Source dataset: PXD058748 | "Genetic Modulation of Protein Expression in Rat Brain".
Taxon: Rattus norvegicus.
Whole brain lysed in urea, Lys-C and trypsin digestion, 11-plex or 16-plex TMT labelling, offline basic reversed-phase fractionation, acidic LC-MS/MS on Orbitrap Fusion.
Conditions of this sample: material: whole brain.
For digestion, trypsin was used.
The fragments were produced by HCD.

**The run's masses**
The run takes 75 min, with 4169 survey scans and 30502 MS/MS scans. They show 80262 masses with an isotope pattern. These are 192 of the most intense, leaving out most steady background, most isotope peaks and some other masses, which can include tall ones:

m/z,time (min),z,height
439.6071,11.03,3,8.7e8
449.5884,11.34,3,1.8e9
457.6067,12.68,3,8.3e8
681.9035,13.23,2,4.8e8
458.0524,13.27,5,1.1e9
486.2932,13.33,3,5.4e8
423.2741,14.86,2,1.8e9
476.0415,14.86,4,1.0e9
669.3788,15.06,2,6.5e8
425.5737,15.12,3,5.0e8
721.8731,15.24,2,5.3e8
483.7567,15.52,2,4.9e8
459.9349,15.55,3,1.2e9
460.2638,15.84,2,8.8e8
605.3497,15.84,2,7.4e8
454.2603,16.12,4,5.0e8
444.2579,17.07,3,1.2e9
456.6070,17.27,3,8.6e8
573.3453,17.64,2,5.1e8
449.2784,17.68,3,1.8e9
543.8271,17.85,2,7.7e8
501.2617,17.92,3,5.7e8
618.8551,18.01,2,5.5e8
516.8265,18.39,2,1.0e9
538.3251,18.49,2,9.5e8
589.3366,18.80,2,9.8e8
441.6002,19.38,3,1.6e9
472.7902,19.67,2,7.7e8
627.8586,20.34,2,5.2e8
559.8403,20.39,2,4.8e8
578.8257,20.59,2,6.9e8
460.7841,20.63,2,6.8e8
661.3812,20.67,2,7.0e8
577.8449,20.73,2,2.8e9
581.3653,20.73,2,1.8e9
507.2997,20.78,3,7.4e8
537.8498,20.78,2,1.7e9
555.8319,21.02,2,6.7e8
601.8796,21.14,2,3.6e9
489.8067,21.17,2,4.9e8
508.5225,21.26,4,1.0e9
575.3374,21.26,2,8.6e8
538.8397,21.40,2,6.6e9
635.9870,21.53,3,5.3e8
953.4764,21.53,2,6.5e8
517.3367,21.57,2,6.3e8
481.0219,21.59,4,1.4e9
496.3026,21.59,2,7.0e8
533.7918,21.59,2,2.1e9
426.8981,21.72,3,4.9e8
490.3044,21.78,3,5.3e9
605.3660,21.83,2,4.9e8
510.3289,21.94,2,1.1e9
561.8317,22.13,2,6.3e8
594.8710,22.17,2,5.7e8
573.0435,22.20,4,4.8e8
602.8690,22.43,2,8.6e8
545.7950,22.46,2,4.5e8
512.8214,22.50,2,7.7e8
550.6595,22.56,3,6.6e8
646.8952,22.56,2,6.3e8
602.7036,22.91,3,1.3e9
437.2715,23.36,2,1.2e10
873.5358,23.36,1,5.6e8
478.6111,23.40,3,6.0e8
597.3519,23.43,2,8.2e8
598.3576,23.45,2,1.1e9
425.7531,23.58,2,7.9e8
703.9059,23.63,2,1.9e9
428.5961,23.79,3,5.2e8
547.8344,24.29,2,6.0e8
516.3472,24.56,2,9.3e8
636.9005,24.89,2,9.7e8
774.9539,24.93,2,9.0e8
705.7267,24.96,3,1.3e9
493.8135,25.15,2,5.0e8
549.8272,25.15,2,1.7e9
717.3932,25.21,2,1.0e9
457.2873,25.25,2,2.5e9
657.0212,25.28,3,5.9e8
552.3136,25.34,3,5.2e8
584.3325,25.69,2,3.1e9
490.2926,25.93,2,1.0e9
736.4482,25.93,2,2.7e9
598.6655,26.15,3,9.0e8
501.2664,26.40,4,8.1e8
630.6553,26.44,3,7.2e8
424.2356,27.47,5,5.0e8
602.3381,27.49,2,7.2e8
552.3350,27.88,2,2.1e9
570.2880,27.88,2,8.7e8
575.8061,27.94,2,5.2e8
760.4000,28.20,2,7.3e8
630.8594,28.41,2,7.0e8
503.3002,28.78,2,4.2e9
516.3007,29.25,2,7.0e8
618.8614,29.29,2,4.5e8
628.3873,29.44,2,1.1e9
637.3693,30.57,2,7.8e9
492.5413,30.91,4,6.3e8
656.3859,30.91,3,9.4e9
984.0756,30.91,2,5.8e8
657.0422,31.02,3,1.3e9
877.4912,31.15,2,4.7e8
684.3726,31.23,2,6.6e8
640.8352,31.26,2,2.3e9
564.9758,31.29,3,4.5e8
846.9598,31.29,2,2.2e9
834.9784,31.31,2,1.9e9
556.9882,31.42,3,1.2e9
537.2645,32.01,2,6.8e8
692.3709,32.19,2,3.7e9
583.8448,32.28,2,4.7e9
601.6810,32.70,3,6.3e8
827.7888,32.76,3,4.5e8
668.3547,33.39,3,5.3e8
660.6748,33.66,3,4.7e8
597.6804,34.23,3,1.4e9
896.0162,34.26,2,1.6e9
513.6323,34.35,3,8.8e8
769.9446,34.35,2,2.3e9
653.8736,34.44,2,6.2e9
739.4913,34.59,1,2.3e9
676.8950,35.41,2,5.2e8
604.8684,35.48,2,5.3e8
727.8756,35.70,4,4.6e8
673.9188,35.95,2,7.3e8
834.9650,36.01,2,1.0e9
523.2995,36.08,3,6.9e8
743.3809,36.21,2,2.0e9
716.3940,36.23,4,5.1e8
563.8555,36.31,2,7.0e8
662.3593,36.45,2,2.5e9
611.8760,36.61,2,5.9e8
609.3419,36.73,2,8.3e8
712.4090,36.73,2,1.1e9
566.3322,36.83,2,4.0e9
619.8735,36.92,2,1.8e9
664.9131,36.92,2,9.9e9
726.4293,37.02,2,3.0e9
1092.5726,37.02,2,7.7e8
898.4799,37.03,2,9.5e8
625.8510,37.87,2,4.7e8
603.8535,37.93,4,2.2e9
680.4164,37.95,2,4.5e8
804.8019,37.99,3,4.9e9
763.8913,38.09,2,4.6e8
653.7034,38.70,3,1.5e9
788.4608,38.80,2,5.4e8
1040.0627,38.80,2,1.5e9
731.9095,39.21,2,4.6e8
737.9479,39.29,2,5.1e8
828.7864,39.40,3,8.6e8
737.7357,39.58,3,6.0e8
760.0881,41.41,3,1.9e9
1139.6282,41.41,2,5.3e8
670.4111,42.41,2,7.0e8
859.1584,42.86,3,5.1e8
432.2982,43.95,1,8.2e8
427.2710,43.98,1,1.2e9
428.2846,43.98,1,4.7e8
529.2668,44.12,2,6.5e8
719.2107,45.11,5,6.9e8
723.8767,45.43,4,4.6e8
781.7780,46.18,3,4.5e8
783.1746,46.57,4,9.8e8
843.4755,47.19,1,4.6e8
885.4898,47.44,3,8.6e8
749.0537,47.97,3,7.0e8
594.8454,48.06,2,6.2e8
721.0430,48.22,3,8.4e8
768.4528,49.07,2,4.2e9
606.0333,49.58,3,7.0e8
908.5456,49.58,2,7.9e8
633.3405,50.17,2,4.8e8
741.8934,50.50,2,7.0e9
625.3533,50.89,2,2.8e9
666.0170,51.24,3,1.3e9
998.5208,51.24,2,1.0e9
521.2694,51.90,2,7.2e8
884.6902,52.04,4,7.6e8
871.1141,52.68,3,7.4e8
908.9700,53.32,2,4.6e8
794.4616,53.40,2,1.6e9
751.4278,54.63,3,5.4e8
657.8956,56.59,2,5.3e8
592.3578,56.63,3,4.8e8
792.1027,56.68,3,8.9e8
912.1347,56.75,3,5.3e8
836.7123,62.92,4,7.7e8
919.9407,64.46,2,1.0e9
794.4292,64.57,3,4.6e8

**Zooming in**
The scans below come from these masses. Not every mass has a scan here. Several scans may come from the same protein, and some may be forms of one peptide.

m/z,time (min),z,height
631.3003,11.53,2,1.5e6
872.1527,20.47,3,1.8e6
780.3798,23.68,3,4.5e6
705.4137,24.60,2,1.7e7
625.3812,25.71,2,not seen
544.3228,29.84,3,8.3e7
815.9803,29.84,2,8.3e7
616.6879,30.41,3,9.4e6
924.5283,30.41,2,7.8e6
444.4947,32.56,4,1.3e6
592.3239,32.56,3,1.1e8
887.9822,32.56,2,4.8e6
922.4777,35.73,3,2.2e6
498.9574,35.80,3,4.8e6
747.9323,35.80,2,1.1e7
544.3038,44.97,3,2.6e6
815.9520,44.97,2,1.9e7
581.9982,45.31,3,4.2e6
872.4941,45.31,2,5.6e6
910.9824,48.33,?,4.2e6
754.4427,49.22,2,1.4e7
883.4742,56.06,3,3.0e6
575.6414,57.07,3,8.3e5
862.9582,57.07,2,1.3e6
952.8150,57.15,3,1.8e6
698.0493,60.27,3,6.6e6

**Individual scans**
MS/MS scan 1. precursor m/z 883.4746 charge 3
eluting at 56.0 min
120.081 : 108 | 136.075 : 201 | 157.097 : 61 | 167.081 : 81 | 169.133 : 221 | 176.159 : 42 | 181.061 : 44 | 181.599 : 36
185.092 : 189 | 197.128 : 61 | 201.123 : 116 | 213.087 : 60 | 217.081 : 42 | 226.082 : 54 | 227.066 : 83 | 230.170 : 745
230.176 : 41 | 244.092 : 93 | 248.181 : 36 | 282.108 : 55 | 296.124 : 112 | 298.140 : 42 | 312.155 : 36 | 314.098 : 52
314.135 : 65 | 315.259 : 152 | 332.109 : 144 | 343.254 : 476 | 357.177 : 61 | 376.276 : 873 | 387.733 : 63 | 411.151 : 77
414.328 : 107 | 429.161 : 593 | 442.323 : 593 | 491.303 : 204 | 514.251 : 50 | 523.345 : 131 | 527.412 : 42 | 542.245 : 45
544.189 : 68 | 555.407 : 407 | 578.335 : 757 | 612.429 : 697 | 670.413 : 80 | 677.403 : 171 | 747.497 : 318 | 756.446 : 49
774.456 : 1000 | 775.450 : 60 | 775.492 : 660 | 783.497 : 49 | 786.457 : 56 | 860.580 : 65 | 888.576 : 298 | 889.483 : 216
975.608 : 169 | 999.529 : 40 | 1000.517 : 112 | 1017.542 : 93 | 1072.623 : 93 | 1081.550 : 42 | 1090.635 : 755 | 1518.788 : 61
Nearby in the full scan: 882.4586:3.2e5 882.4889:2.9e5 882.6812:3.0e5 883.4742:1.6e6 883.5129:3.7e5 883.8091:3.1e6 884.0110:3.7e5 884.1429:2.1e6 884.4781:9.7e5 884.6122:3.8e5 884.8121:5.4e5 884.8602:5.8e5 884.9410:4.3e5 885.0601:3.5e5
Peak assignments:
376.28 → y1
491.30 → y2
578.34 → y3
677.40 → y4
774.46 → y5
387.73 → y5^2
889.48 → y6
1017.54 → y7
343.25 → b1
442.32 → b2
555.41 → b3
612.43 → b4
775.49 → b5
888.58 → b6
975.61 → b7
1090.64 → b8
1518.79 → b12
756.45 → y5-18
999.53 → y7-18
1000.52 → y7-17
1072.62 → b8-18
315.26 → a1
414.33 → a2
527.41 → a3
747.50 → a5
860.58 → a6
157.10 → int(PS-28)
167.08 → int(PS-18)
169.13 → int(PV-28)
185.09 → int(PS)
197.13 → int(PV)
201.12 → int(LS)
213.09 → int(DP)
217.08 → int(SE)
244.09 → int(QD)
296.12 → int(PSE-18)
312.16 → int(DPV)
314.10 → int(SED-18)
314.14 → int(PSE)
332.11 → int(SED)
357.18 → int(DIQ)
429.16 → int(DPSE)
542.25 → int(PSEDI)
136.08 → immonium Y
230.17 → whole tag
Best match: (tmt)-LVLGYLSDPSEDIQDPVSDK(tmt) (prob. 99%)
Source protein: Phospholipase D1 (Pld1, P70496)

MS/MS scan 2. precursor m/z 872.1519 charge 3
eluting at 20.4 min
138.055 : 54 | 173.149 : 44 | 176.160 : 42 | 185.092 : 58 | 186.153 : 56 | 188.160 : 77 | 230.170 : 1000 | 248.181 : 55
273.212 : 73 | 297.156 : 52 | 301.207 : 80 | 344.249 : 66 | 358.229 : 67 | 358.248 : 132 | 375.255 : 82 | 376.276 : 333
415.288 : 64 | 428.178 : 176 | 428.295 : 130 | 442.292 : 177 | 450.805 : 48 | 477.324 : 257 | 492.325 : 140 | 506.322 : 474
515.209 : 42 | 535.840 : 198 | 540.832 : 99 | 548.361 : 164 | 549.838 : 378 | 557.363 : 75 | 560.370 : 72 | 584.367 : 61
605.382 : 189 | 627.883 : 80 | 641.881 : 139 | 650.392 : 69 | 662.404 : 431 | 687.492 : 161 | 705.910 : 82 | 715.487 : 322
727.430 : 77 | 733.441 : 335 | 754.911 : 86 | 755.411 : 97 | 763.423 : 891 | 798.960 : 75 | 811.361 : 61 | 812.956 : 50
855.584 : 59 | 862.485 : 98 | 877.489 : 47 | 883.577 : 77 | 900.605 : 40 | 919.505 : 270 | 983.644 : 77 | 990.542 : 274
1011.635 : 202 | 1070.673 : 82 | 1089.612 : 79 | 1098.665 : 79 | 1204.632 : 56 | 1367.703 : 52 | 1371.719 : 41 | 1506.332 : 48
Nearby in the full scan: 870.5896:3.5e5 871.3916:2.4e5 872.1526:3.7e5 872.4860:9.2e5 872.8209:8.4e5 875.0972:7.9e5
Peak assignments:
376.28 → y1
477.32 → y2
548.36 → y3
605.38 → y4
662.40 → y5
733.44 → y6
862.49 → y7
919.51 → y8
990.54 → y9
1089.61 → y10
1204.63 → y11
301.21 → b1
358.23 → b2
715.49 → b3
358.25 → b3^2
883.58 → b5
442.29 → b5^2
1011.64 → b6
506.32 → b6^2
1098.67 → b7
549.84 → b7^2
641.88 → b9^2
705.91 → b10^2
763.42 → b11^2
812.96 → b12^2
540.83 → b7-18^2
754.91 → b11-17^2
273.21 → a1
687.49 → a3
855.58 → a5
983.64 → a6
1070.67 → a7
185.09 → int(SP)
297.16 → int(PAQ)
415.29 → int(GK(tmt))
428.18 → int(PSQD)
230.17 → whole tag
755.41 → b11-17^2+i
Best match: (tmt)-AGK(tmt)PAQSPSQDVAGEAGGATK(tmt) (prob. 99%)
Source protein: Tyrosine-protein kinase (Q2PYT3)

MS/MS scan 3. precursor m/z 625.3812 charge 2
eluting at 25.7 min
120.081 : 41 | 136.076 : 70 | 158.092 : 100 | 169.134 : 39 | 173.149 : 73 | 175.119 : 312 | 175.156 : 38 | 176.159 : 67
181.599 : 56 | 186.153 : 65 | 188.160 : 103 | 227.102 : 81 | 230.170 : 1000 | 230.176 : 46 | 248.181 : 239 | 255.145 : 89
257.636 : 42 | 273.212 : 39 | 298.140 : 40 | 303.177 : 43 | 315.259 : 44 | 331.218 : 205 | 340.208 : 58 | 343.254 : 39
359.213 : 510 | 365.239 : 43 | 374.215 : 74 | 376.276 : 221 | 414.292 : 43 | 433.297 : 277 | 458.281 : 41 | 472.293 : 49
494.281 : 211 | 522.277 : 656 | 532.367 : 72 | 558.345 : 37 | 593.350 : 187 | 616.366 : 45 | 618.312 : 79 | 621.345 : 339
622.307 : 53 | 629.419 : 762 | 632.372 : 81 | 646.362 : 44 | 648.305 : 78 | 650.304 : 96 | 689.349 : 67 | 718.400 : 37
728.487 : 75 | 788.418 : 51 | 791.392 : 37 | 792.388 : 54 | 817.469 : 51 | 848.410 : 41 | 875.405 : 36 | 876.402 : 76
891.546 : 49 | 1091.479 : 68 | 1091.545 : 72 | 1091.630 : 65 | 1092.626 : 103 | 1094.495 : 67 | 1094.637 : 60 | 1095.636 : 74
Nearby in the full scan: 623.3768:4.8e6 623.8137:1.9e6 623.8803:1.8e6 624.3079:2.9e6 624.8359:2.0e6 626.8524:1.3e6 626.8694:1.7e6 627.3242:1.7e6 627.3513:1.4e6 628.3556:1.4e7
Peak assignments:
376.28 → y1
433.30 → y2
532.37 → y3
629.42 → y4
728.49 → y5
891.55 → y6
359.21 → b1
522.28 → b2
621.35 → b3
718.40 → b4
817.47 → b5
331.22 → a1
494.28 → a2
593.35 → a3
136.08 → immonium Y
230.17 → whole tag
Best match: (tmt)-EYVPVGK(tmt) (prob. 99%)
Source protein: Starch-binding domain-containing protein 1 (Stbd1, Q5FVN1)
Probable co-eluting peptide: (tmt)-C(cam)LDAVVSTR, 2+, precursor 625.34. Ions: y1 175.12, b3 618.31, y6 632.37, b4 689.35, b5 788.42

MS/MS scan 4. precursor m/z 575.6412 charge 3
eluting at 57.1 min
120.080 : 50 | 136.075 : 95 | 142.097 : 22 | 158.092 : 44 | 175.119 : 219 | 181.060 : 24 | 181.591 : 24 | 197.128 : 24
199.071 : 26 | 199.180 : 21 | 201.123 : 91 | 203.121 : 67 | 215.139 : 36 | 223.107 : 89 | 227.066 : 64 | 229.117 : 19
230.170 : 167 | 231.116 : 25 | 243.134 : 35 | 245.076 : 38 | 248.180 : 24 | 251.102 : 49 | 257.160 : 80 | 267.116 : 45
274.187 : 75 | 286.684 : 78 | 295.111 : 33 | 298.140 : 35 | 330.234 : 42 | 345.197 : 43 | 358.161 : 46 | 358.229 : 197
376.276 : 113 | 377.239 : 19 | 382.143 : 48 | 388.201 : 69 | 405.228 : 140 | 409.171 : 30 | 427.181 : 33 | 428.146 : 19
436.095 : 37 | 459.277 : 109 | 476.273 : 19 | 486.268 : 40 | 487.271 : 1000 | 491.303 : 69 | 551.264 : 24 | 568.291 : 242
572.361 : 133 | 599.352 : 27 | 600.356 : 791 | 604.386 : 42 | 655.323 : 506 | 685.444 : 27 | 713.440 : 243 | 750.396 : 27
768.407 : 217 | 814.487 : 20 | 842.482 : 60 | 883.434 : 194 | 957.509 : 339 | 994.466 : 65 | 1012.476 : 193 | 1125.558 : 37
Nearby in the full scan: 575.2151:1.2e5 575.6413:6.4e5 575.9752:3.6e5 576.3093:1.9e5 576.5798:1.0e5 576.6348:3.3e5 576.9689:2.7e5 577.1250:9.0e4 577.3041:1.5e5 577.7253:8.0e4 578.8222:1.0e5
Peak assignments:
175.12 → y1
274.19 → y2
405.23 → y3
568.29 → y4
655.32 → y5
768.41 → y6
883.43 → y7
1012.48 → y8
1125.56 → y9
358.23 → b1
487.27 → b2
600.36 → b3
713.44 → b4
842.48 → b5
957.51 → b6
158.09 → y1-17
257.16 → y2-17
388.20 → y3-17
551.26 → y4-17
750.40 → y6-18
994.47 → y8-18
330.23 → a1
459.28 → a2
572.36 → a3
685.44 → a4
814.49 → a5
201.12 → int(LS)
203.12 → int(MV-28)
215.14 → int(EI-28)
223.11 → int(SY-28)
227.07 → int(ED-18)
229.12 → int(DL)
231.12 → int(MV)
243.13 → int(EI)
245.08 → int(ED)
251.10 → int(SY)
267.12 → int(YM-28)
295.11 → int(YM)
358.16 → int(IED)
382.14 → int(SYM)
136.08 → immonium Y
230.17 → whole tag
Best match: (tmt)-QEIIEDLSYMVR (prob. 99%)
Source protein: Protein argonaute-1 (Ago1, A0A8I5Y871)

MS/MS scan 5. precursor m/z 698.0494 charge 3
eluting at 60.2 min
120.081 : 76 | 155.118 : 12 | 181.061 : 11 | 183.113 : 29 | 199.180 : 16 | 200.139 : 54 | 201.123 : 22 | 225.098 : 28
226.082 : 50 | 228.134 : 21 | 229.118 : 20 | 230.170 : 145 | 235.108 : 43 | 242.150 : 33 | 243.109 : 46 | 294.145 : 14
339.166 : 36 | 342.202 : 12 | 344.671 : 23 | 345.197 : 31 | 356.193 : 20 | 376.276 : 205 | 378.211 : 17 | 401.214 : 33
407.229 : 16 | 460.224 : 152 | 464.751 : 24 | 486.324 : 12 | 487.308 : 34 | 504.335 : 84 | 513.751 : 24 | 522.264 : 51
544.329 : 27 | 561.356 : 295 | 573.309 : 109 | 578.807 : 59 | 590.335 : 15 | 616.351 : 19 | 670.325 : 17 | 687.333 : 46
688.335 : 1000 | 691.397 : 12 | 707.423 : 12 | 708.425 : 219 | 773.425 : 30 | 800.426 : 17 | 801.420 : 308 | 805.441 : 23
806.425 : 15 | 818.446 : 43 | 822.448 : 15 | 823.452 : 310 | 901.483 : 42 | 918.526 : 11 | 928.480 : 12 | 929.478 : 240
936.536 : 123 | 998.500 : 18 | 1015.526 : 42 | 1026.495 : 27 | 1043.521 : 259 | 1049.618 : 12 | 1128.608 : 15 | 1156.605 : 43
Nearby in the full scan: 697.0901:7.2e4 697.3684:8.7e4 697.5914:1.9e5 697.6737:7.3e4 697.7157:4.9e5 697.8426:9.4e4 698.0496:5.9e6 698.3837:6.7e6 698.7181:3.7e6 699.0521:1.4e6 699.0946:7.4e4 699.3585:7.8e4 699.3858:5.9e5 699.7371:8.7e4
Peak assignments:
376.28 → y1
504.34 → y2
561.36 → y3
708.43 → y4
823.45 → y5
936.54 → y6
1049.62 → y7
345.20 → b1
460.22 → b2
573.31 → b3
688.34 → b4
801.42 → b5
929.48 → b6
1043.52 → b7
1156.61 → b8
486.32 → y2-18
487.31 → y2-17
544.33 → y3-17
691.40 → y4-17
805.44 → y5-18
806.43 → y5-17
918.53 → y6-18
670.33 → b4-18
1026.50 → b7-17
773.43 → a5
901.48 → a6
1015.53 → a7
1128.61 → a8
200.14 → int(NL-28)
201.12 → int(DL-28)
228.13 → int(NL)
229.12 → int(DL)
242.15 → int(LQ)
243.11 → int(QN)
342.20 → int(LDL)
356.19 → int(LQN)
120.08 → immonium F
230.17 → whole tag
Best match: (tmt)-DDLDLQNLIDFGQK(tmt) (prob. 99%)
Source protein: Tetraspanin (Tspan33, A6IEE5)

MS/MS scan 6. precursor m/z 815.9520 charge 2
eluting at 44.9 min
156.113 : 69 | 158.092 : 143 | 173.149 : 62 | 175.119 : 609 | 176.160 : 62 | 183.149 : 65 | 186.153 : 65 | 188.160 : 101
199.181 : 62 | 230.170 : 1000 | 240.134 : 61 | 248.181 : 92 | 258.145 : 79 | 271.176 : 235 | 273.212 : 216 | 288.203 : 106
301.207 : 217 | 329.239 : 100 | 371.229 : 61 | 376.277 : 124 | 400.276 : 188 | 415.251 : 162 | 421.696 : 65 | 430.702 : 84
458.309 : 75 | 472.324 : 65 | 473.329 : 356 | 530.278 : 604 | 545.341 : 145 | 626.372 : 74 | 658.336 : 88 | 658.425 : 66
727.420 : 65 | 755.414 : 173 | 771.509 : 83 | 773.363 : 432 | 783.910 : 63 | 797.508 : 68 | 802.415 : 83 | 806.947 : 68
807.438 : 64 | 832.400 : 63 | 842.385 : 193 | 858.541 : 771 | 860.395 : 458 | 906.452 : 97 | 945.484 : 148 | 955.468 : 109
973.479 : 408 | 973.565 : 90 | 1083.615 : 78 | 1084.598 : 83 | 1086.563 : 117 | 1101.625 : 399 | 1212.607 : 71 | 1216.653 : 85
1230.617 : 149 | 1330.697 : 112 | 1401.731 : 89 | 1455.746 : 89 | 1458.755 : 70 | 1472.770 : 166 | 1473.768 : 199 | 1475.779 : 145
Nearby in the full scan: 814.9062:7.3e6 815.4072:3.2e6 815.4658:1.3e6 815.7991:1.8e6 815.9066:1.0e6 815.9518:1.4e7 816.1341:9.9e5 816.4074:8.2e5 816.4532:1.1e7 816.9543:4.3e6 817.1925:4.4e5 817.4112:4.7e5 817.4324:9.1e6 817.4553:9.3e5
Peak assignments:
175.12 → y1
288.20 → y2
458.31 → y4
545.34 → y5
658.43 → y6
771.51 → y7
858.54 → y8
973.57 → y9
1101.63 → y10
1216.65 → y11
1330.70 → y12
301.21 → b1
415.25 → b2
530.28 → b3
658.34 → b4
773.36 → b5
860.40 → b6
973.48 → b7
1086.56 → b8
1230.62 → b10
158.09 → y1-17
271.18 → y2-17
1083.62 → y10-18
1084.60 → y10-17
842.39 → b6-18
955.47 → b7-18
1212.61 → b10-18
273.21 → a1
832.40 → a6
945.48 → a7
806.95 → parent-18^2
807.44 → parent-17^2
240.13 → int(ISG-18)
258.15 → int(ISG)
371.23 → int(LISG)
230.17 → whole tag
Best match: (tmt)-ANDQDSLISGILR (prob. 99%)
Source protein: TBC1 domain family, member 15 (Tbc1d15, F7EZ89)

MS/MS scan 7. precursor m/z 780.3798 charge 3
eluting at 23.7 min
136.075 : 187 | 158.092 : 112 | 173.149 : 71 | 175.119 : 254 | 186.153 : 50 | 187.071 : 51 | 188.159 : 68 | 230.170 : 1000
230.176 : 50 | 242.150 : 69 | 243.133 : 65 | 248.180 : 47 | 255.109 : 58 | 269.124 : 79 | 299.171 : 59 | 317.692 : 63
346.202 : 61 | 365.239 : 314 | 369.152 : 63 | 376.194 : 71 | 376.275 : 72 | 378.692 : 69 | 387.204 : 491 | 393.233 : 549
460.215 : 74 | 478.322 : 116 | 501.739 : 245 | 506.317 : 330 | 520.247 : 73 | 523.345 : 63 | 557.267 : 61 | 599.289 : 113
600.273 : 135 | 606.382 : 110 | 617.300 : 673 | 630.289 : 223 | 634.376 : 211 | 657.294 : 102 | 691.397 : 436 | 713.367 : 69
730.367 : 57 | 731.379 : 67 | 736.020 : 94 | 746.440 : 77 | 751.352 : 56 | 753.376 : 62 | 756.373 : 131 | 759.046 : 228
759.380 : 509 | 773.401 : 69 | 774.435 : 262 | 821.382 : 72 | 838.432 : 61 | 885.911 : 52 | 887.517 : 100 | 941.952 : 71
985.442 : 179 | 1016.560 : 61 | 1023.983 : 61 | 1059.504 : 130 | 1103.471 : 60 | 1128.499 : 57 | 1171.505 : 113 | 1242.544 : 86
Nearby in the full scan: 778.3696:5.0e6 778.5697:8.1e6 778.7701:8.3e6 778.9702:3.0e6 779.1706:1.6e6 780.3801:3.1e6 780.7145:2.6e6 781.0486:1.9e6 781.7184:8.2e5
Peak assignments:
175.12 → y1
376.19 → y4
520.25 → y6
617.30 → y7
773.40 → y8
387.20 → y8^2
501.74 → y11^2
630.29 → y14^2
751.35 → y16^2
393.23 → b1
506.32 → b2
634.38 → b3
691.40 → b4
838.43 → b5
158.09 → y1-17
599.29 → y7-18
600.27 → y7-17
756.37 → y8-17
378.69 → y8-17^2
985.44 → y11-17
1171.51 → y13-17
1242.54 → y14-17
774.44 → b5-64
887.52 → b6-64
1016.56 → b7-64
365.24 → a1
478.32 → a2
606.38 → a3
759.05 → parent-64^3
187.07 → int(GE)
242.15 → int(LQ)
243.13 → int(LE)
299.17 → int(LQG)
136.08 → immonium Y
230.17 → whole tag
759.38 → parent-64^3+i
Best match: (tmt)-YLQGM(ox)LEAGEGGDRPGSGGSR (prob. 99%)
Source protein: PDZ and LIM domain protein 4 (Pdlim4, P36202)

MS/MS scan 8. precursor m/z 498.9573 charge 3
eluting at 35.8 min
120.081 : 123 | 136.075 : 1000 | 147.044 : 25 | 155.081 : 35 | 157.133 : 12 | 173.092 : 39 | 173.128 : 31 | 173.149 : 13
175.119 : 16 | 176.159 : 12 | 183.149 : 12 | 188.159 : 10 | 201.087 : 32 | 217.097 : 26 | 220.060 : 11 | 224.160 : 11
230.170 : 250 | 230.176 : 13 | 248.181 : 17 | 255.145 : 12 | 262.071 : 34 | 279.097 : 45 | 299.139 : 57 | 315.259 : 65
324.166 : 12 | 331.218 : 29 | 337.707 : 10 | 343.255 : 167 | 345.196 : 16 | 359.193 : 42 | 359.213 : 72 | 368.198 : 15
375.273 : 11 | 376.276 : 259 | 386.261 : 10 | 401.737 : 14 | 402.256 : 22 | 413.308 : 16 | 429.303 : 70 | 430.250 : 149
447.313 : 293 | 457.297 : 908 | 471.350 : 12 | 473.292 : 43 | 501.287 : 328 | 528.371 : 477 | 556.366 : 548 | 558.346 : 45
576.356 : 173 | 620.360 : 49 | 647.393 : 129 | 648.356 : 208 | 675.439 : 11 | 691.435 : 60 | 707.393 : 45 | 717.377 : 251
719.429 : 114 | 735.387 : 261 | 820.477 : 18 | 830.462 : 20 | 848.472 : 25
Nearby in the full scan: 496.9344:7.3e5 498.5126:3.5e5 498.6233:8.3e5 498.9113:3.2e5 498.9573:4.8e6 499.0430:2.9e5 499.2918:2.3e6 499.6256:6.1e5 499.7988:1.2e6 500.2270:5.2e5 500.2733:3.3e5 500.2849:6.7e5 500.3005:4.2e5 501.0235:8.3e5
Peak assignments:
376.28 → y1
447.31 → y2
224.16 → y2^2
576.36 → y3
647.39 → y4
359.21 → b1
430.25 → b2
501.29 → b3
648.36 → b4
735.39 → b5
848.47 → b6
429.30 → y2-18
558.35 → y3-18
717.38 → b5-18
830.46 → b6-18
331.22 → a1
402.26 → a2
473.29 → a3
620.36 → a4
707.39 → a5
820.48 → a6
120.08 → immonium F
230.17 → whole tag
Best match: (tmt)-EAAFSLAEAK(tmt) (prob. 99%)
Source protein: V-type proton ATPase subunit D (Atp6v1d, A0A8I6A161)

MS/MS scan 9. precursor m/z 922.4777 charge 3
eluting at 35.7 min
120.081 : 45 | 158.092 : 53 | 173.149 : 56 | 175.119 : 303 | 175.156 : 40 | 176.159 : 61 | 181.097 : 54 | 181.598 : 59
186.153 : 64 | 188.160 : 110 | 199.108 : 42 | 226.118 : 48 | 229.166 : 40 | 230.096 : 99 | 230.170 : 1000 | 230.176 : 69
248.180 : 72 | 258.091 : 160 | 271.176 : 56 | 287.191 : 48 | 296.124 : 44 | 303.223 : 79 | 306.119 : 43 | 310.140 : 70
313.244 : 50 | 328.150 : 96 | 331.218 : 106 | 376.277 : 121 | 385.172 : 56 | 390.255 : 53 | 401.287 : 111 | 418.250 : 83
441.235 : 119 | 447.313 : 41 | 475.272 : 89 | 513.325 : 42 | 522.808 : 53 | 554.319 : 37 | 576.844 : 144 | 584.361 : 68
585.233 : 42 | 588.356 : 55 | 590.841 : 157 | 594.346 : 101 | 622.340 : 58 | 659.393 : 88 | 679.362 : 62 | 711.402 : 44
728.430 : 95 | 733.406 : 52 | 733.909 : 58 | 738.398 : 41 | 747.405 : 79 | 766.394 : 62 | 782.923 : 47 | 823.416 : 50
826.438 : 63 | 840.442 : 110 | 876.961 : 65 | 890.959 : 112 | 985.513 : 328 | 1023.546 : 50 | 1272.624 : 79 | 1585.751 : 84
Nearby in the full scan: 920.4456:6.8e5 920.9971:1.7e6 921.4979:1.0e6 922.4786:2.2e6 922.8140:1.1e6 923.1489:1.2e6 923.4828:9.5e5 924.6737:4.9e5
Peak assignments:
175.12 → y1
401.29 → y3
728.43 → y6
985.51 → y8
1272.62 → y11
1585.75 → y14
331.22 → b1
418.25 → b2
475.27 → b3
622.34 → b4
679.36 → b5
766.39 → b6
823.42 → b7
590.84 → b8^2
747.41 → b11^2
782.92 → b12^2
826.44 → b13^2
890.96 → b14^2
158.09 → y1-17
271.18 → y2-17
711.40 → y6-17
738.40 → b11-18^2
303.22 → a1
390.26 → a2
594.35 → a4
310.14 → int(PTE-18)
328.15 → int(PTE)
385.17 → int(PSEA)
441.24 → int(PTEL)
554.32 → int(PTELL)
585.23 → int(PC(cam)PTE)
120.08 → immonium F
230.17 → whole tag
Best match: (tmt)-TSGFGSGK(tmt)PSEASEPC(cam)PTELLR (prob. 99%)
Source protein: Microtubule crosslinking factor 1 (Mtcl1, A0A8I6AVZ7)

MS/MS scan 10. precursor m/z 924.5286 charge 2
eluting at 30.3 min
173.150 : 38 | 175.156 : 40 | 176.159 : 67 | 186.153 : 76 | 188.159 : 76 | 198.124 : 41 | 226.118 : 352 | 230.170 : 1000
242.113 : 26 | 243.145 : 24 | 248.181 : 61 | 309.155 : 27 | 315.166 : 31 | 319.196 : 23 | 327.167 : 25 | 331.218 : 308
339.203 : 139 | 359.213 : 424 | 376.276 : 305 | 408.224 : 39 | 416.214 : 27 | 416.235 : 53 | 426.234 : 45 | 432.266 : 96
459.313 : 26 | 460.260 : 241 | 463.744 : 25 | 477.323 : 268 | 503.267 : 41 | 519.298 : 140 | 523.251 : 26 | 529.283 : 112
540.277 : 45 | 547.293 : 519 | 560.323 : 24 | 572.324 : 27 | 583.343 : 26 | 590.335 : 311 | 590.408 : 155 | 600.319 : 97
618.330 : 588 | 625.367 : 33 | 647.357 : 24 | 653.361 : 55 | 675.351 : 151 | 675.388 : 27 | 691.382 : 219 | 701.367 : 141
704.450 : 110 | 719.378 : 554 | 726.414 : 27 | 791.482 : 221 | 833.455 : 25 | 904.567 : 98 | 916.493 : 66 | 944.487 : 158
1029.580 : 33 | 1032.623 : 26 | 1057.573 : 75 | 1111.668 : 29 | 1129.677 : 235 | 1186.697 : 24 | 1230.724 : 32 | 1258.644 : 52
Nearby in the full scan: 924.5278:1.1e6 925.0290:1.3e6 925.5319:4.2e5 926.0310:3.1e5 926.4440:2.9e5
Peak assignments:
376.28 → y1
477.32 → y2
590.41 → y3
704.45 → y4
791.48 → y5
904.57 → y6
1032.62 → y7
1129.68 → y8
1230.72 → y9
359.21 → b1
460.26 → b2
547.29 → b3
618.33 → b4
719.38 → b5
944.49 → b7
1057.57 → b8
1258.64 → b10
459.31 → y2-18
1111.67 → y8-18
529.28 → b3-18
600.32 → b4-18
701.37 → b5-18
331.22 → a1
432.27 → a2
519.30 → a3
590.34 → a4
691.38 → a5
916.49 → a7
1029.58 → a8
198.12 → int(PQ-28)
226.12 → int(PQ)
309.16 → int(TPQ-18)
315.17 → int(ISN)
327.17 → int(TPQ)
339.20 → int(PQI)
416.21 → int(SNLT)
426.23 → int(PQIS)
540.28 → int(PQISN)
653.36 → int(PQISNL)
230.17 → whole tag
Best match: (tmt)-ETSATPQISNLTK(tmt) (prob. 99%)
Source protein: CAP-Gly domain-containing linker protein 1 (Clip1, Q9JK25)

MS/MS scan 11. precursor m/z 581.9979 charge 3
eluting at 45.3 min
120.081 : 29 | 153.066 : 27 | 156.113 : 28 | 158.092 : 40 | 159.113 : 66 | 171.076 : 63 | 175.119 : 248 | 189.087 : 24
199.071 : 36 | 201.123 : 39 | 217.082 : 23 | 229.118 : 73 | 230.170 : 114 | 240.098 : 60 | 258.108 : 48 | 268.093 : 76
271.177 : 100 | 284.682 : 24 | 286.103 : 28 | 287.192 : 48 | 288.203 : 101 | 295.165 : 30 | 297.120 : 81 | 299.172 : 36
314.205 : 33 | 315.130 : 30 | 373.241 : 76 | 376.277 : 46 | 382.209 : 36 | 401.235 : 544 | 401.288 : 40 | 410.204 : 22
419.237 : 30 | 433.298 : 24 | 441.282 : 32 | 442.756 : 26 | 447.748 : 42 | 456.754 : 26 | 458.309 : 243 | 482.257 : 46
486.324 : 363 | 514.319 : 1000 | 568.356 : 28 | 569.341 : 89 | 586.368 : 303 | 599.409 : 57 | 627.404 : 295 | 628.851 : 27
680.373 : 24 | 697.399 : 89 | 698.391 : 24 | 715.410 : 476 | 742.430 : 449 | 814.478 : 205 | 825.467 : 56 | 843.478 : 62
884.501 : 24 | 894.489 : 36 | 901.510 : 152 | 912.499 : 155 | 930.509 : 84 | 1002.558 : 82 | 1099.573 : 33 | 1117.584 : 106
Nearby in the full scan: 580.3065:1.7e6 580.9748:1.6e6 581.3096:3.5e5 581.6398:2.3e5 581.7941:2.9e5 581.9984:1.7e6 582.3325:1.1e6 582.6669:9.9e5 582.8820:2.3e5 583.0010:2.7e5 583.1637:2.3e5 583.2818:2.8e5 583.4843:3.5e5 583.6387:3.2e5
Peak assignments:
175.12 → y1
288.20 → y2
401.29 → y3
458.31 → y4
586.37 → y5
715.41 → y6
814.48 → y7
901.51 → y8
1002.56 → y9
1117.58 → y10
287.19 → b1
401.24 → b2
514.32 → b3
627.40 → b4
742.43 → b5
843.48 → b6
930.51 → b7
158.09 → y1-17
271.18 → y2-17
441.28 → y4-17
569.34 → y5-17
697.40 → y6-18
1099.57 → y10-18
825.47 → b6-18
912.50 → b7-18
373.24 → a2
486.32 → a3
599.41 → a4
171.08 → int(TS-18)
189.09 → int(TS)
199.07 → int(DT-18)
201.12 → int(LD-28)
217.08 → int(DT)
229.12 → int(LD)
240.10 → int(EQ-18)
258.11 → int(EQ)
297.12 → int(EQG-18)
299.17 → int(QGL)
315.13 → int(EQG)
230.17 → whole tag
Best match: (tmt)-GNLLDTSVEQGLIR (prob. 99%)
Source protein: BBSome complex member BBS2 (Bbs2, Q99MH9)

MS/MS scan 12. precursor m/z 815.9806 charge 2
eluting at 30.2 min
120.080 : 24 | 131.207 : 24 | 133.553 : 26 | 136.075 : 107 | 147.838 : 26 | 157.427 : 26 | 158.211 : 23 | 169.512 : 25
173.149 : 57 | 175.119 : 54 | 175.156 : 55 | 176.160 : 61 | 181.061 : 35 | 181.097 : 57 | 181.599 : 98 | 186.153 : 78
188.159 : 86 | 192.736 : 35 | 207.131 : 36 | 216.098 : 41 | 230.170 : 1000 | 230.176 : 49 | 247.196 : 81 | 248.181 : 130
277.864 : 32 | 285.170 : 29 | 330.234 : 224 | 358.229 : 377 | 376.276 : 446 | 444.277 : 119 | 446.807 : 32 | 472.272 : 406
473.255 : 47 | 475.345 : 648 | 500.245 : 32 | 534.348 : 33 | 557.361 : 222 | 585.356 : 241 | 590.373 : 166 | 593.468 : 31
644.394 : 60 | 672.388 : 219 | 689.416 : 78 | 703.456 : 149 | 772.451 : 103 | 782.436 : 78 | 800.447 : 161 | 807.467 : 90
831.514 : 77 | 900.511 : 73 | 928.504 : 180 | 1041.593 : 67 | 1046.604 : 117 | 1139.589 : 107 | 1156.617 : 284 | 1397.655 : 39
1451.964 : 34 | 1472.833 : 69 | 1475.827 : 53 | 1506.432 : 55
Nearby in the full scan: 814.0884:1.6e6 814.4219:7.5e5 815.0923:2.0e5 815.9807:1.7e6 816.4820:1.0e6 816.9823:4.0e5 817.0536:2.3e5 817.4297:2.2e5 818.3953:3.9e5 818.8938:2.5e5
Peak assignments:
376.28 → y1
475.35 → y2
590.37 → y3
703.46 → y4
831.51 → y5
1046.60 → y7
358.23 → b1
472.27 → b2
585.36 → b3
672.39 → b4
800.45 → b5
928.50 → b6
1041.59 → b7
1156.62 → b8
782.44 → b5-18
1139.59 → b8-17
330.23 → a1
444.28 → a2
557.36 → a3
644.39 → a4
772.45 → a5
900.51 → a6
807.47 → parent-17^2
216.10 → int(SQ)
230.17 → whole tag
Best match: (tmt)-QNLSQQLDVK(tmt) (prob. 99%)
Source protein: Isoform XA of Plasma membrane calcium-transporting ATPase 4 (Atp2b4, Q64542-2)

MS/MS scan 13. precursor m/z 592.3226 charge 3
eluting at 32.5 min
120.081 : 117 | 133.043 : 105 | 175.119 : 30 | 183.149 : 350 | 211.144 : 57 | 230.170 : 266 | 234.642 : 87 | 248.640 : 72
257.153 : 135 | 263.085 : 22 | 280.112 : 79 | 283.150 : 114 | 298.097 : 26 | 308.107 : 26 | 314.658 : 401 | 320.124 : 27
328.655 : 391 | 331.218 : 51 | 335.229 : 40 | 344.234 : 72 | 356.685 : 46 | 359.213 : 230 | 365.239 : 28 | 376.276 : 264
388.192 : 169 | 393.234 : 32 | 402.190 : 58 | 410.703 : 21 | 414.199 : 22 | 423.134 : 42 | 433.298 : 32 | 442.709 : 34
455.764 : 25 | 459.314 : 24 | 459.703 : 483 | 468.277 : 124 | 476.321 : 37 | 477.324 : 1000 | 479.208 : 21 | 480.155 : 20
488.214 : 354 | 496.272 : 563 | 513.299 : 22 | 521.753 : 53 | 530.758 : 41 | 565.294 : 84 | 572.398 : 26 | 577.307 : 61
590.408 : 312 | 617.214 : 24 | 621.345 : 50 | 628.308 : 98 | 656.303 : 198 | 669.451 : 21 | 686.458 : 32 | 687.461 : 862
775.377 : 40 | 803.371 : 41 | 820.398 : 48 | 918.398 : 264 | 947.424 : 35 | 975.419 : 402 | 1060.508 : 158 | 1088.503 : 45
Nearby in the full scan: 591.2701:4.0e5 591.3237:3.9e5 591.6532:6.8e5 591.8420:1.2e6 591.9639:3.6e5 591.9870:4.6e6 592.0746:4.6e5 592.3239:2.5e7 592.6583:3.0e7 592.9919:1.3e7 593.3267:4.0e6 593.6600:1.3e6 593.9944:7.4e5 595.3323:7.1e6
Peak assignments:
376.28 → y1
477.32 → y2
590.41 → y3
687.46 → y4
344.23 → y4^2
359.21 → b1
496.27 → b2
248.64 → b2^2
656.30 → b3
328.66 → b3^2
803.37 → b4
402.19 → b4^2
918.40 → b5
459.70 → b5^2
975.42 → b6
488.21 → b6^2
1088.50 → b7
459.31 → y2-18
572.40 → y3-18
669.45 → y4-18
335.23 → y4-18^2
479.21 → b6-18^2
331.22 → a1
468.28 → a2
628.31 → a3
775.38 → a4
947.42 → a6
1060.51 → a7
183.15 → int(IP-28)
211.14 → int(IP)
280.11 → int(C(cam)F-28)
298.10 → int(HC(cam))
308.11 → int(C(cam)F)
320.12 → int(FDG)
423.13 → int(C(cam)FD)
480.16 → int(C(cam)FDG)
120.08 → immonium F
133.04 → immonium C(cam)
230.17 → whole tag
Best match: (tmt)-EHC(cam)FDGIPITK(tmt) (prob. 99%)
Source protein: Coronin (Coro2b, F1LMV9)

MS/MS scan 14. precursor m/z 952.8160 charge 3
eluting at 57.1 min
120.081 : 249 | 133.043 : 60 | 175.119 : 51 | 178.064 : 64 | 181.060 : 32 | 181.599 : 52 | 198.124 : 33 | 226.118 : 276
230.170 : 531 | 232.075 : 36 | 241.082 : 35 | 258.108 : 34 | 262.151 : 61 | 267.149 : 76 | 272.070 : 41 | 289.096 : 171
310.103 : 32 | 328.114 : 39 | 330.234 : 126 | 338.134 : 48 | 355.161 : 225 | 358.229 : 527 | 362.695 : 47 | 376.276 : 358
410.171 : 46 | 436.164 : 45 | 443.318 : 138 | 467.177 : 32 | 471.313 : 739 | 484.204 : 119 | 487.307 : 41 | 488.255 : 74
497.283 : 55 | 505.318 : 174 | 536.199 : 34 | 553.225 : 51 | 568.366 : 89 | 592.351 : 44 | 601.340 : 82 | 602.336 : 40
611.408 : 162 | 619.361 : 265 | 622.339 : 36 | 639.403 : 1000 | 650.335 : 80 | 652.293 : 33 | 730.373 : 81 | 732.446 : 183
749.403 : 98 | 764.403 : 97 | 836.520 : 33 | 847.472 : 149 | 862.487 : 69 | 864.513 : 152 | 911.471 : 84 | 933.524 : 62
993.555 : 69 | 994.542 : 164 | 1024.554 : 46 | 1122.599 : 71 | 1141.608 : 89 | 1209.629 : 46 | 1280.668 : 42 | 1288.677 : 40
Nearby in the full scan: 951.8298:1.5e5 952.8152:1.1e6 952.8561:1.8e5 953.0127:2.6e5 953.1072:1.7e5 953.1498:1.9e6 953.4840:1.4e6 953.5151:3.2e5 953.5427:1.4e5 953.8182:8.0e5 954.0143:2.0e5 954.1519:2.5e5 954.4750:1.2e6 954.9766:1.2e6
Peak assignments:
376.28 → y1
505.32 → y2
619.36 → y3
732.45 → y4
847.47 → y5
994.54 → y6
1141.61 → y7
1288.68 → y8
358.23 → b1
471.31 → b2
568.37 → b3
639.40 → b4
864.51 → b6
993.56 → b7
1122.60 → b8
1209.63 → b9
1280.67 → b10
487.31 → y2-18
602.34 → y3-17
330.23 → a1
443.32 → a2
611.41 → a4
836.52 → a6
198.12 → int(PQ-28)
226.12 → int(PQ)
232.08 → int(AC(cam))
258.11 → int(QE)
289.10 → int(C(cam)Q)
355.16 → int(PQE)
410.17 → int(FFD)
436.16 → int(C(cam)QF)
484.20 → int(PQEE)
652.29 → int(PAPQEE)
120.08 → immonium F
133.04 → immonium C(cam)
230.17 → whole tag
Best match: (tmt)-QIPAPQEESAC(cam)QFFFDLNEK(tmt) (prob. 99%)
Source protein: CWF19-like protein 1 (Cwf19l1, A6JHE9)

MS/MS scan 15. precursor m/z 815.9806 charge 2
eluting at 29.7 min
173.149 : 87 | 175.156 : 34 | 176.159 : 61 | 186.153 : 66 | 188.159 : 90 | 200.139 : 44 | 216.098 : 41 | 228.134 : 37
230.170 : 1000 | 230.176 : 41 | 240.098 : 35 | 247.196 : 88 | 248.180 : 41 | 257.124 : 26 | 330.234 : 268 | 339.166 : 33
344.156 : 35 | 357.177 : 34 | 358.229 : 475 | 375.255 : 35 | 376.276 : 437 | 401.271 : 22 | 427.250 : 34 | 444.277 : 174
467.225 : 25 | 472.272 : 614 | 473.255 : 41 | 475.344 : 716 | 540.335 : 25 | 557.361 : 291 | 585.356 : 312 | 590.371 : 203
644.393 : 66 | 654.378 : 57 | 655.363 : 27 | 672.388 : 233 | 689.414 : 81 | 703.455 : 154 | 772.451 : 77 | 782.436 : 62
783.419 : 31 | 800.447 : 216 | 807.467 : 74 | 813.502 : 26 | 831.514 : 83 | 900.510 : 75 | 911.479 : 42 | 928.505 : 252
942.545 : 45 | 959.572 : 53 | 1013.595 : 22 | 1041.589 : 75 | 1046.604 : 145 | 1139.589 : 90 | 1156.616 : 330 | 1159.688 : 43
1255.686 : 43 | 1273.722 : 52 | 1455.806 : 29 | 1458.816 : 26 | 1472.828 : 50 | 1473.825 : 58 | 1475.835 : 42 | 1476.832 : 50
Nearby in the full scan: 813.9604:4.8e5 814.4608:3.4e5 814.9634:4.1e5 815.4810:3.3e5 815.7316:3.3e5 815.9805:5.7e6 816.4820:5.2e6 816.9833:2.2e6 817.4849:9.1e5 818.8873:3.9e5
The same precursor as scan 12 and at about the same time. Recurring here: that scan's b7, b8, y1, y2, y3, y4, y5 and y7.
Peak assignments:
376.28 → y1
475.34 → y2
590.37 → y3
703.46 → y4
831.51 → y5
959.57 → y6
1046.60 → y7
1159.69 → y8
1273.72 → y9
358.23 → b1
472.27 → b2
585.36 → b3
672.39 → b4
800.45 → b5
928.51 → b6
1041.59 → b7
1156.62 → b8
1255.69 → b9
813.50 → y5-18
942.55 → y6-17
654.38 → b4-18
655.36 → b4-17
782.44 → b5-18
783.42 → b5-17
911.48 → b6-17
1139.59 → b8-17
330.23 → a1
444.28 → a2
557.36 → a3
644.39 → a4
772.45 → a5
900.51 → a6
1013.60 → a7
807.47 → parent-17^2
200.14 → int(NL-28)
216.10 → int(SQ)
228.13 → int(NL)
257.12 → int(QQ)
344.16 → int(SQQ)
357.18 → int(QLD)
230.17 → whole tag
Best match: (tmt)-QNLSQQLDVK(tmt) (prob. 99%)
Source protein: Isoform XA of Plasma membrane calcium-transporting ATPase 4 (Atp2b4, Q64542-2)

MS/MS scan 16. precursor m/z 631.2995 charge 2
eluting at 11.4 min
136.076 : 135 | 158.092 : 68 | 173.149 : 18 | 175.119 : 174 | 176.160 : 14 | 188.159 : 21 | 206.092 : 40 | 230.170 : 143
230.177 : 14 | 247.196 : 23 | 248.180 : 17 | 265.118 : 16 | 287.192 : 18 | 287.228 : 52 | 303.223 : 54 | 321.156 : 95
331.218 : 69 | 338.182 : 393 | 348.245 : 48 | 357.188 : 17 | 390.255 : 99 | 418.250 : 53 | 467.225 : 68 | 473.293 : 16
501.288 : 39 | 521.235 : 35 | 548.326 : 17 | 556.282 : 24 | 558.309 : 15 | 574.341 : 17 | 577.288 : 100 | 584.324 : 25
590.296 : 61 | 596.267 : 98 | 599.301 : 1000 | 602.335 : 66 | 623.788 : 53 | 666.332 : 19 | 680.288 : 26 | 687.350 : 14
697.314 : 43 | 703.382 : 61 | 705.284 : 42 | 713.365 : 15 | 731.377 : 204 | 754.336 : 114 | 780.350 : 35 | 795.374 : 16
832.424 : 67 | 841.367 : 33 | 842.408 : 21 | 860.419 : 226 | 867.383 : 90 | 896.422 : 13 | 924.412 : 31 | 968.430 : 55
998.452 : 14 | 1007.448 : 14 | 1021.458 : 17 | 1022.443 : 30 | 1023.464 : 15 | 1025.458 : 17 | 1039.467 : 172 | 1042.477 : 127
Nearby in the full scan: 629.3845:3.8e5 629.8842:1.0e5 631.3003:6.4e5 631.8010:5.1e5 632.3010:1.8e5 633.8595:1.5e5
Peak assignments:
175.12 → y1
338.18 → y2
467.23 → y3
596.27 → y4
697.31 → y5
331.22 → b1
418.25 → b2
666.33 → b4
795.37 → b5
924.41 → b6
158.09 → y1-17
321.16 → y2-17
680.29 → y5-17
780.35 → y6-64
867.38 → y7-64
501.29 → b3-64
602.34 → b4-64
731.38 → b5-64
860.42 → b6-64
303.22 → a1
390.26 → a2
896.42 → a6
599.30 → parent-64^2
136.08 → immonium Y
230.17 → whole tag
Best match: (tmt)-TSM(ox)TEEYR (prob. 99%)
Source protein: Far upstream element-binding protein 2 (Khsrp, Q99PF5)

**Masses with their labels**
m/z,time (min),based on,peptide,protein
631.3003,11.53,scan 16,(tmt)-TSM(ox)TEEYR,Khsrp
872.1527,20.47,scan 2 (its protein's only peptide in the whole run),(tmt)-AGK(tmt)PAQSPSQDVAGEAGGATK(tmt),Tyrosine-protein kinase (Q2PYT3) (rests on one peptide)
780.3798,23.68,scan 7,(tmt)-YLQGM(ox)LEAGEGGDRPGSGGSR,Pdlim4
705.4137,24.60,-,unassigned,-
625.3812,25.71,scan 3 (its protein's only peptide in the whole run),(tmt)-EYVPVGK(tmt),Stbd1 (rests on one peptide)
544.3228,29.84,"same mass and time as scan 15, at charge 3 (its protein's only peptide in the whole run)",(tmt)-QNLSQQLDVK(tmt),Atp2b4 (rests on one peptide)
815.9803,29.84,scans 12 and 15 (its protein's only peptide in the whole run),(tmt)-QNLSQQLDVK(tmt),Atp2b4 (rests on one peptide)
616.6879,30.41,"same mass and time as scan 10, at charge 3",(tmt)-ETSATPQISNLTK(tmt),Clip1
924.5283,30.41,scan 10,(tmt)-ETSATPQISNLTK(tmt),Clip1
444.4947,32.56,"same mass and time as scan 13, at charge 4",(tmt)-EHC(cam)FDGIPITK(tmt),Coro2b
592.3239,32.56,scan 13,(tmt)-EHC(cam)FDGIPITK(tmt),Coro2b
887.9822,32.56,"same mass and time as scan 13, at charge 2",(tmt)-EHC(cam)FDGIPITK(tmt),Coro2b
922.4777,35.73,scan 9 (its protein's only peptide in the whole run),(tmt)-TSGFGSGK(tmt)PSEASEPC(cam)PTELLR,Mtcl1 (rests on one peptide)
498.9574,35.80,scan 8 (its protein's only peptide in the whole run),(tmt)-EAAFSLAEAK(tmt),Atp6v1d (rests on one peptide)
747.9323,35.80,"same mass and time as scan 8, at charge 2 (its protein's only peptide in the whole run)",(tmt)-EAAFSLAEAK(tmt),Atp6v1d (rests on one peptide)
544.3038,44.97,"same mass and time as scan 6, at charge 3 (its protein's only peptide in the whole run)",(tmt)-ANDQDSLISGILR,Tbc1d15 (rests on one peptide)
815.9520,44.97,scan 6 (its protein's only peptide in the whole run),(tmt)-ANDQDSLISGILR,Tbc1d15 (rests on one peptide)
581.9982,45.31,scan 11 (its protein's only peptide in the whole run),(tmt)-GNLLDTSVEQGLIR,Bbs2 (rests on one peptide)
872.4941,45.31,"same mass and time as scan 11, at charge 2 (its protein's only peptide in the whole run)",(tmt)-GNLLDTSVEQGLIR,Bbs2 (rests on one peptide)
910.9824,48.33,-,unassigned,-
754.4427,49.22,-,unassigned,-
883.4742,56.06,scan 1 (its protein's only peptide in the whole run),(tmt)-LVLGYLSDPSEDIQDPVSDK(tmt),Pld1 (rests on one peptide)
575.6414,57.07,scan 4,(tmt)-QEIIEDLSYMVR,Ago1
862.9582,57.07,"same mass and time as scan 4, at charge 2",(tmt)-QEIIEDLSYMVR,Ago1
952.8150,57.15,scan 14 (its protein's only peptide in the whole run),(tmt)-QIPAPQEESAC(cam)QFFFDLNEK(tmt),Cwf19l1 (rests on one peptide)
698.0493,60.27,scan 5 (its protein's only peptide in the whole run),(tmt)-DDLDLQNLIDFGQK(tmt),Tspan33 (rests on one peptide)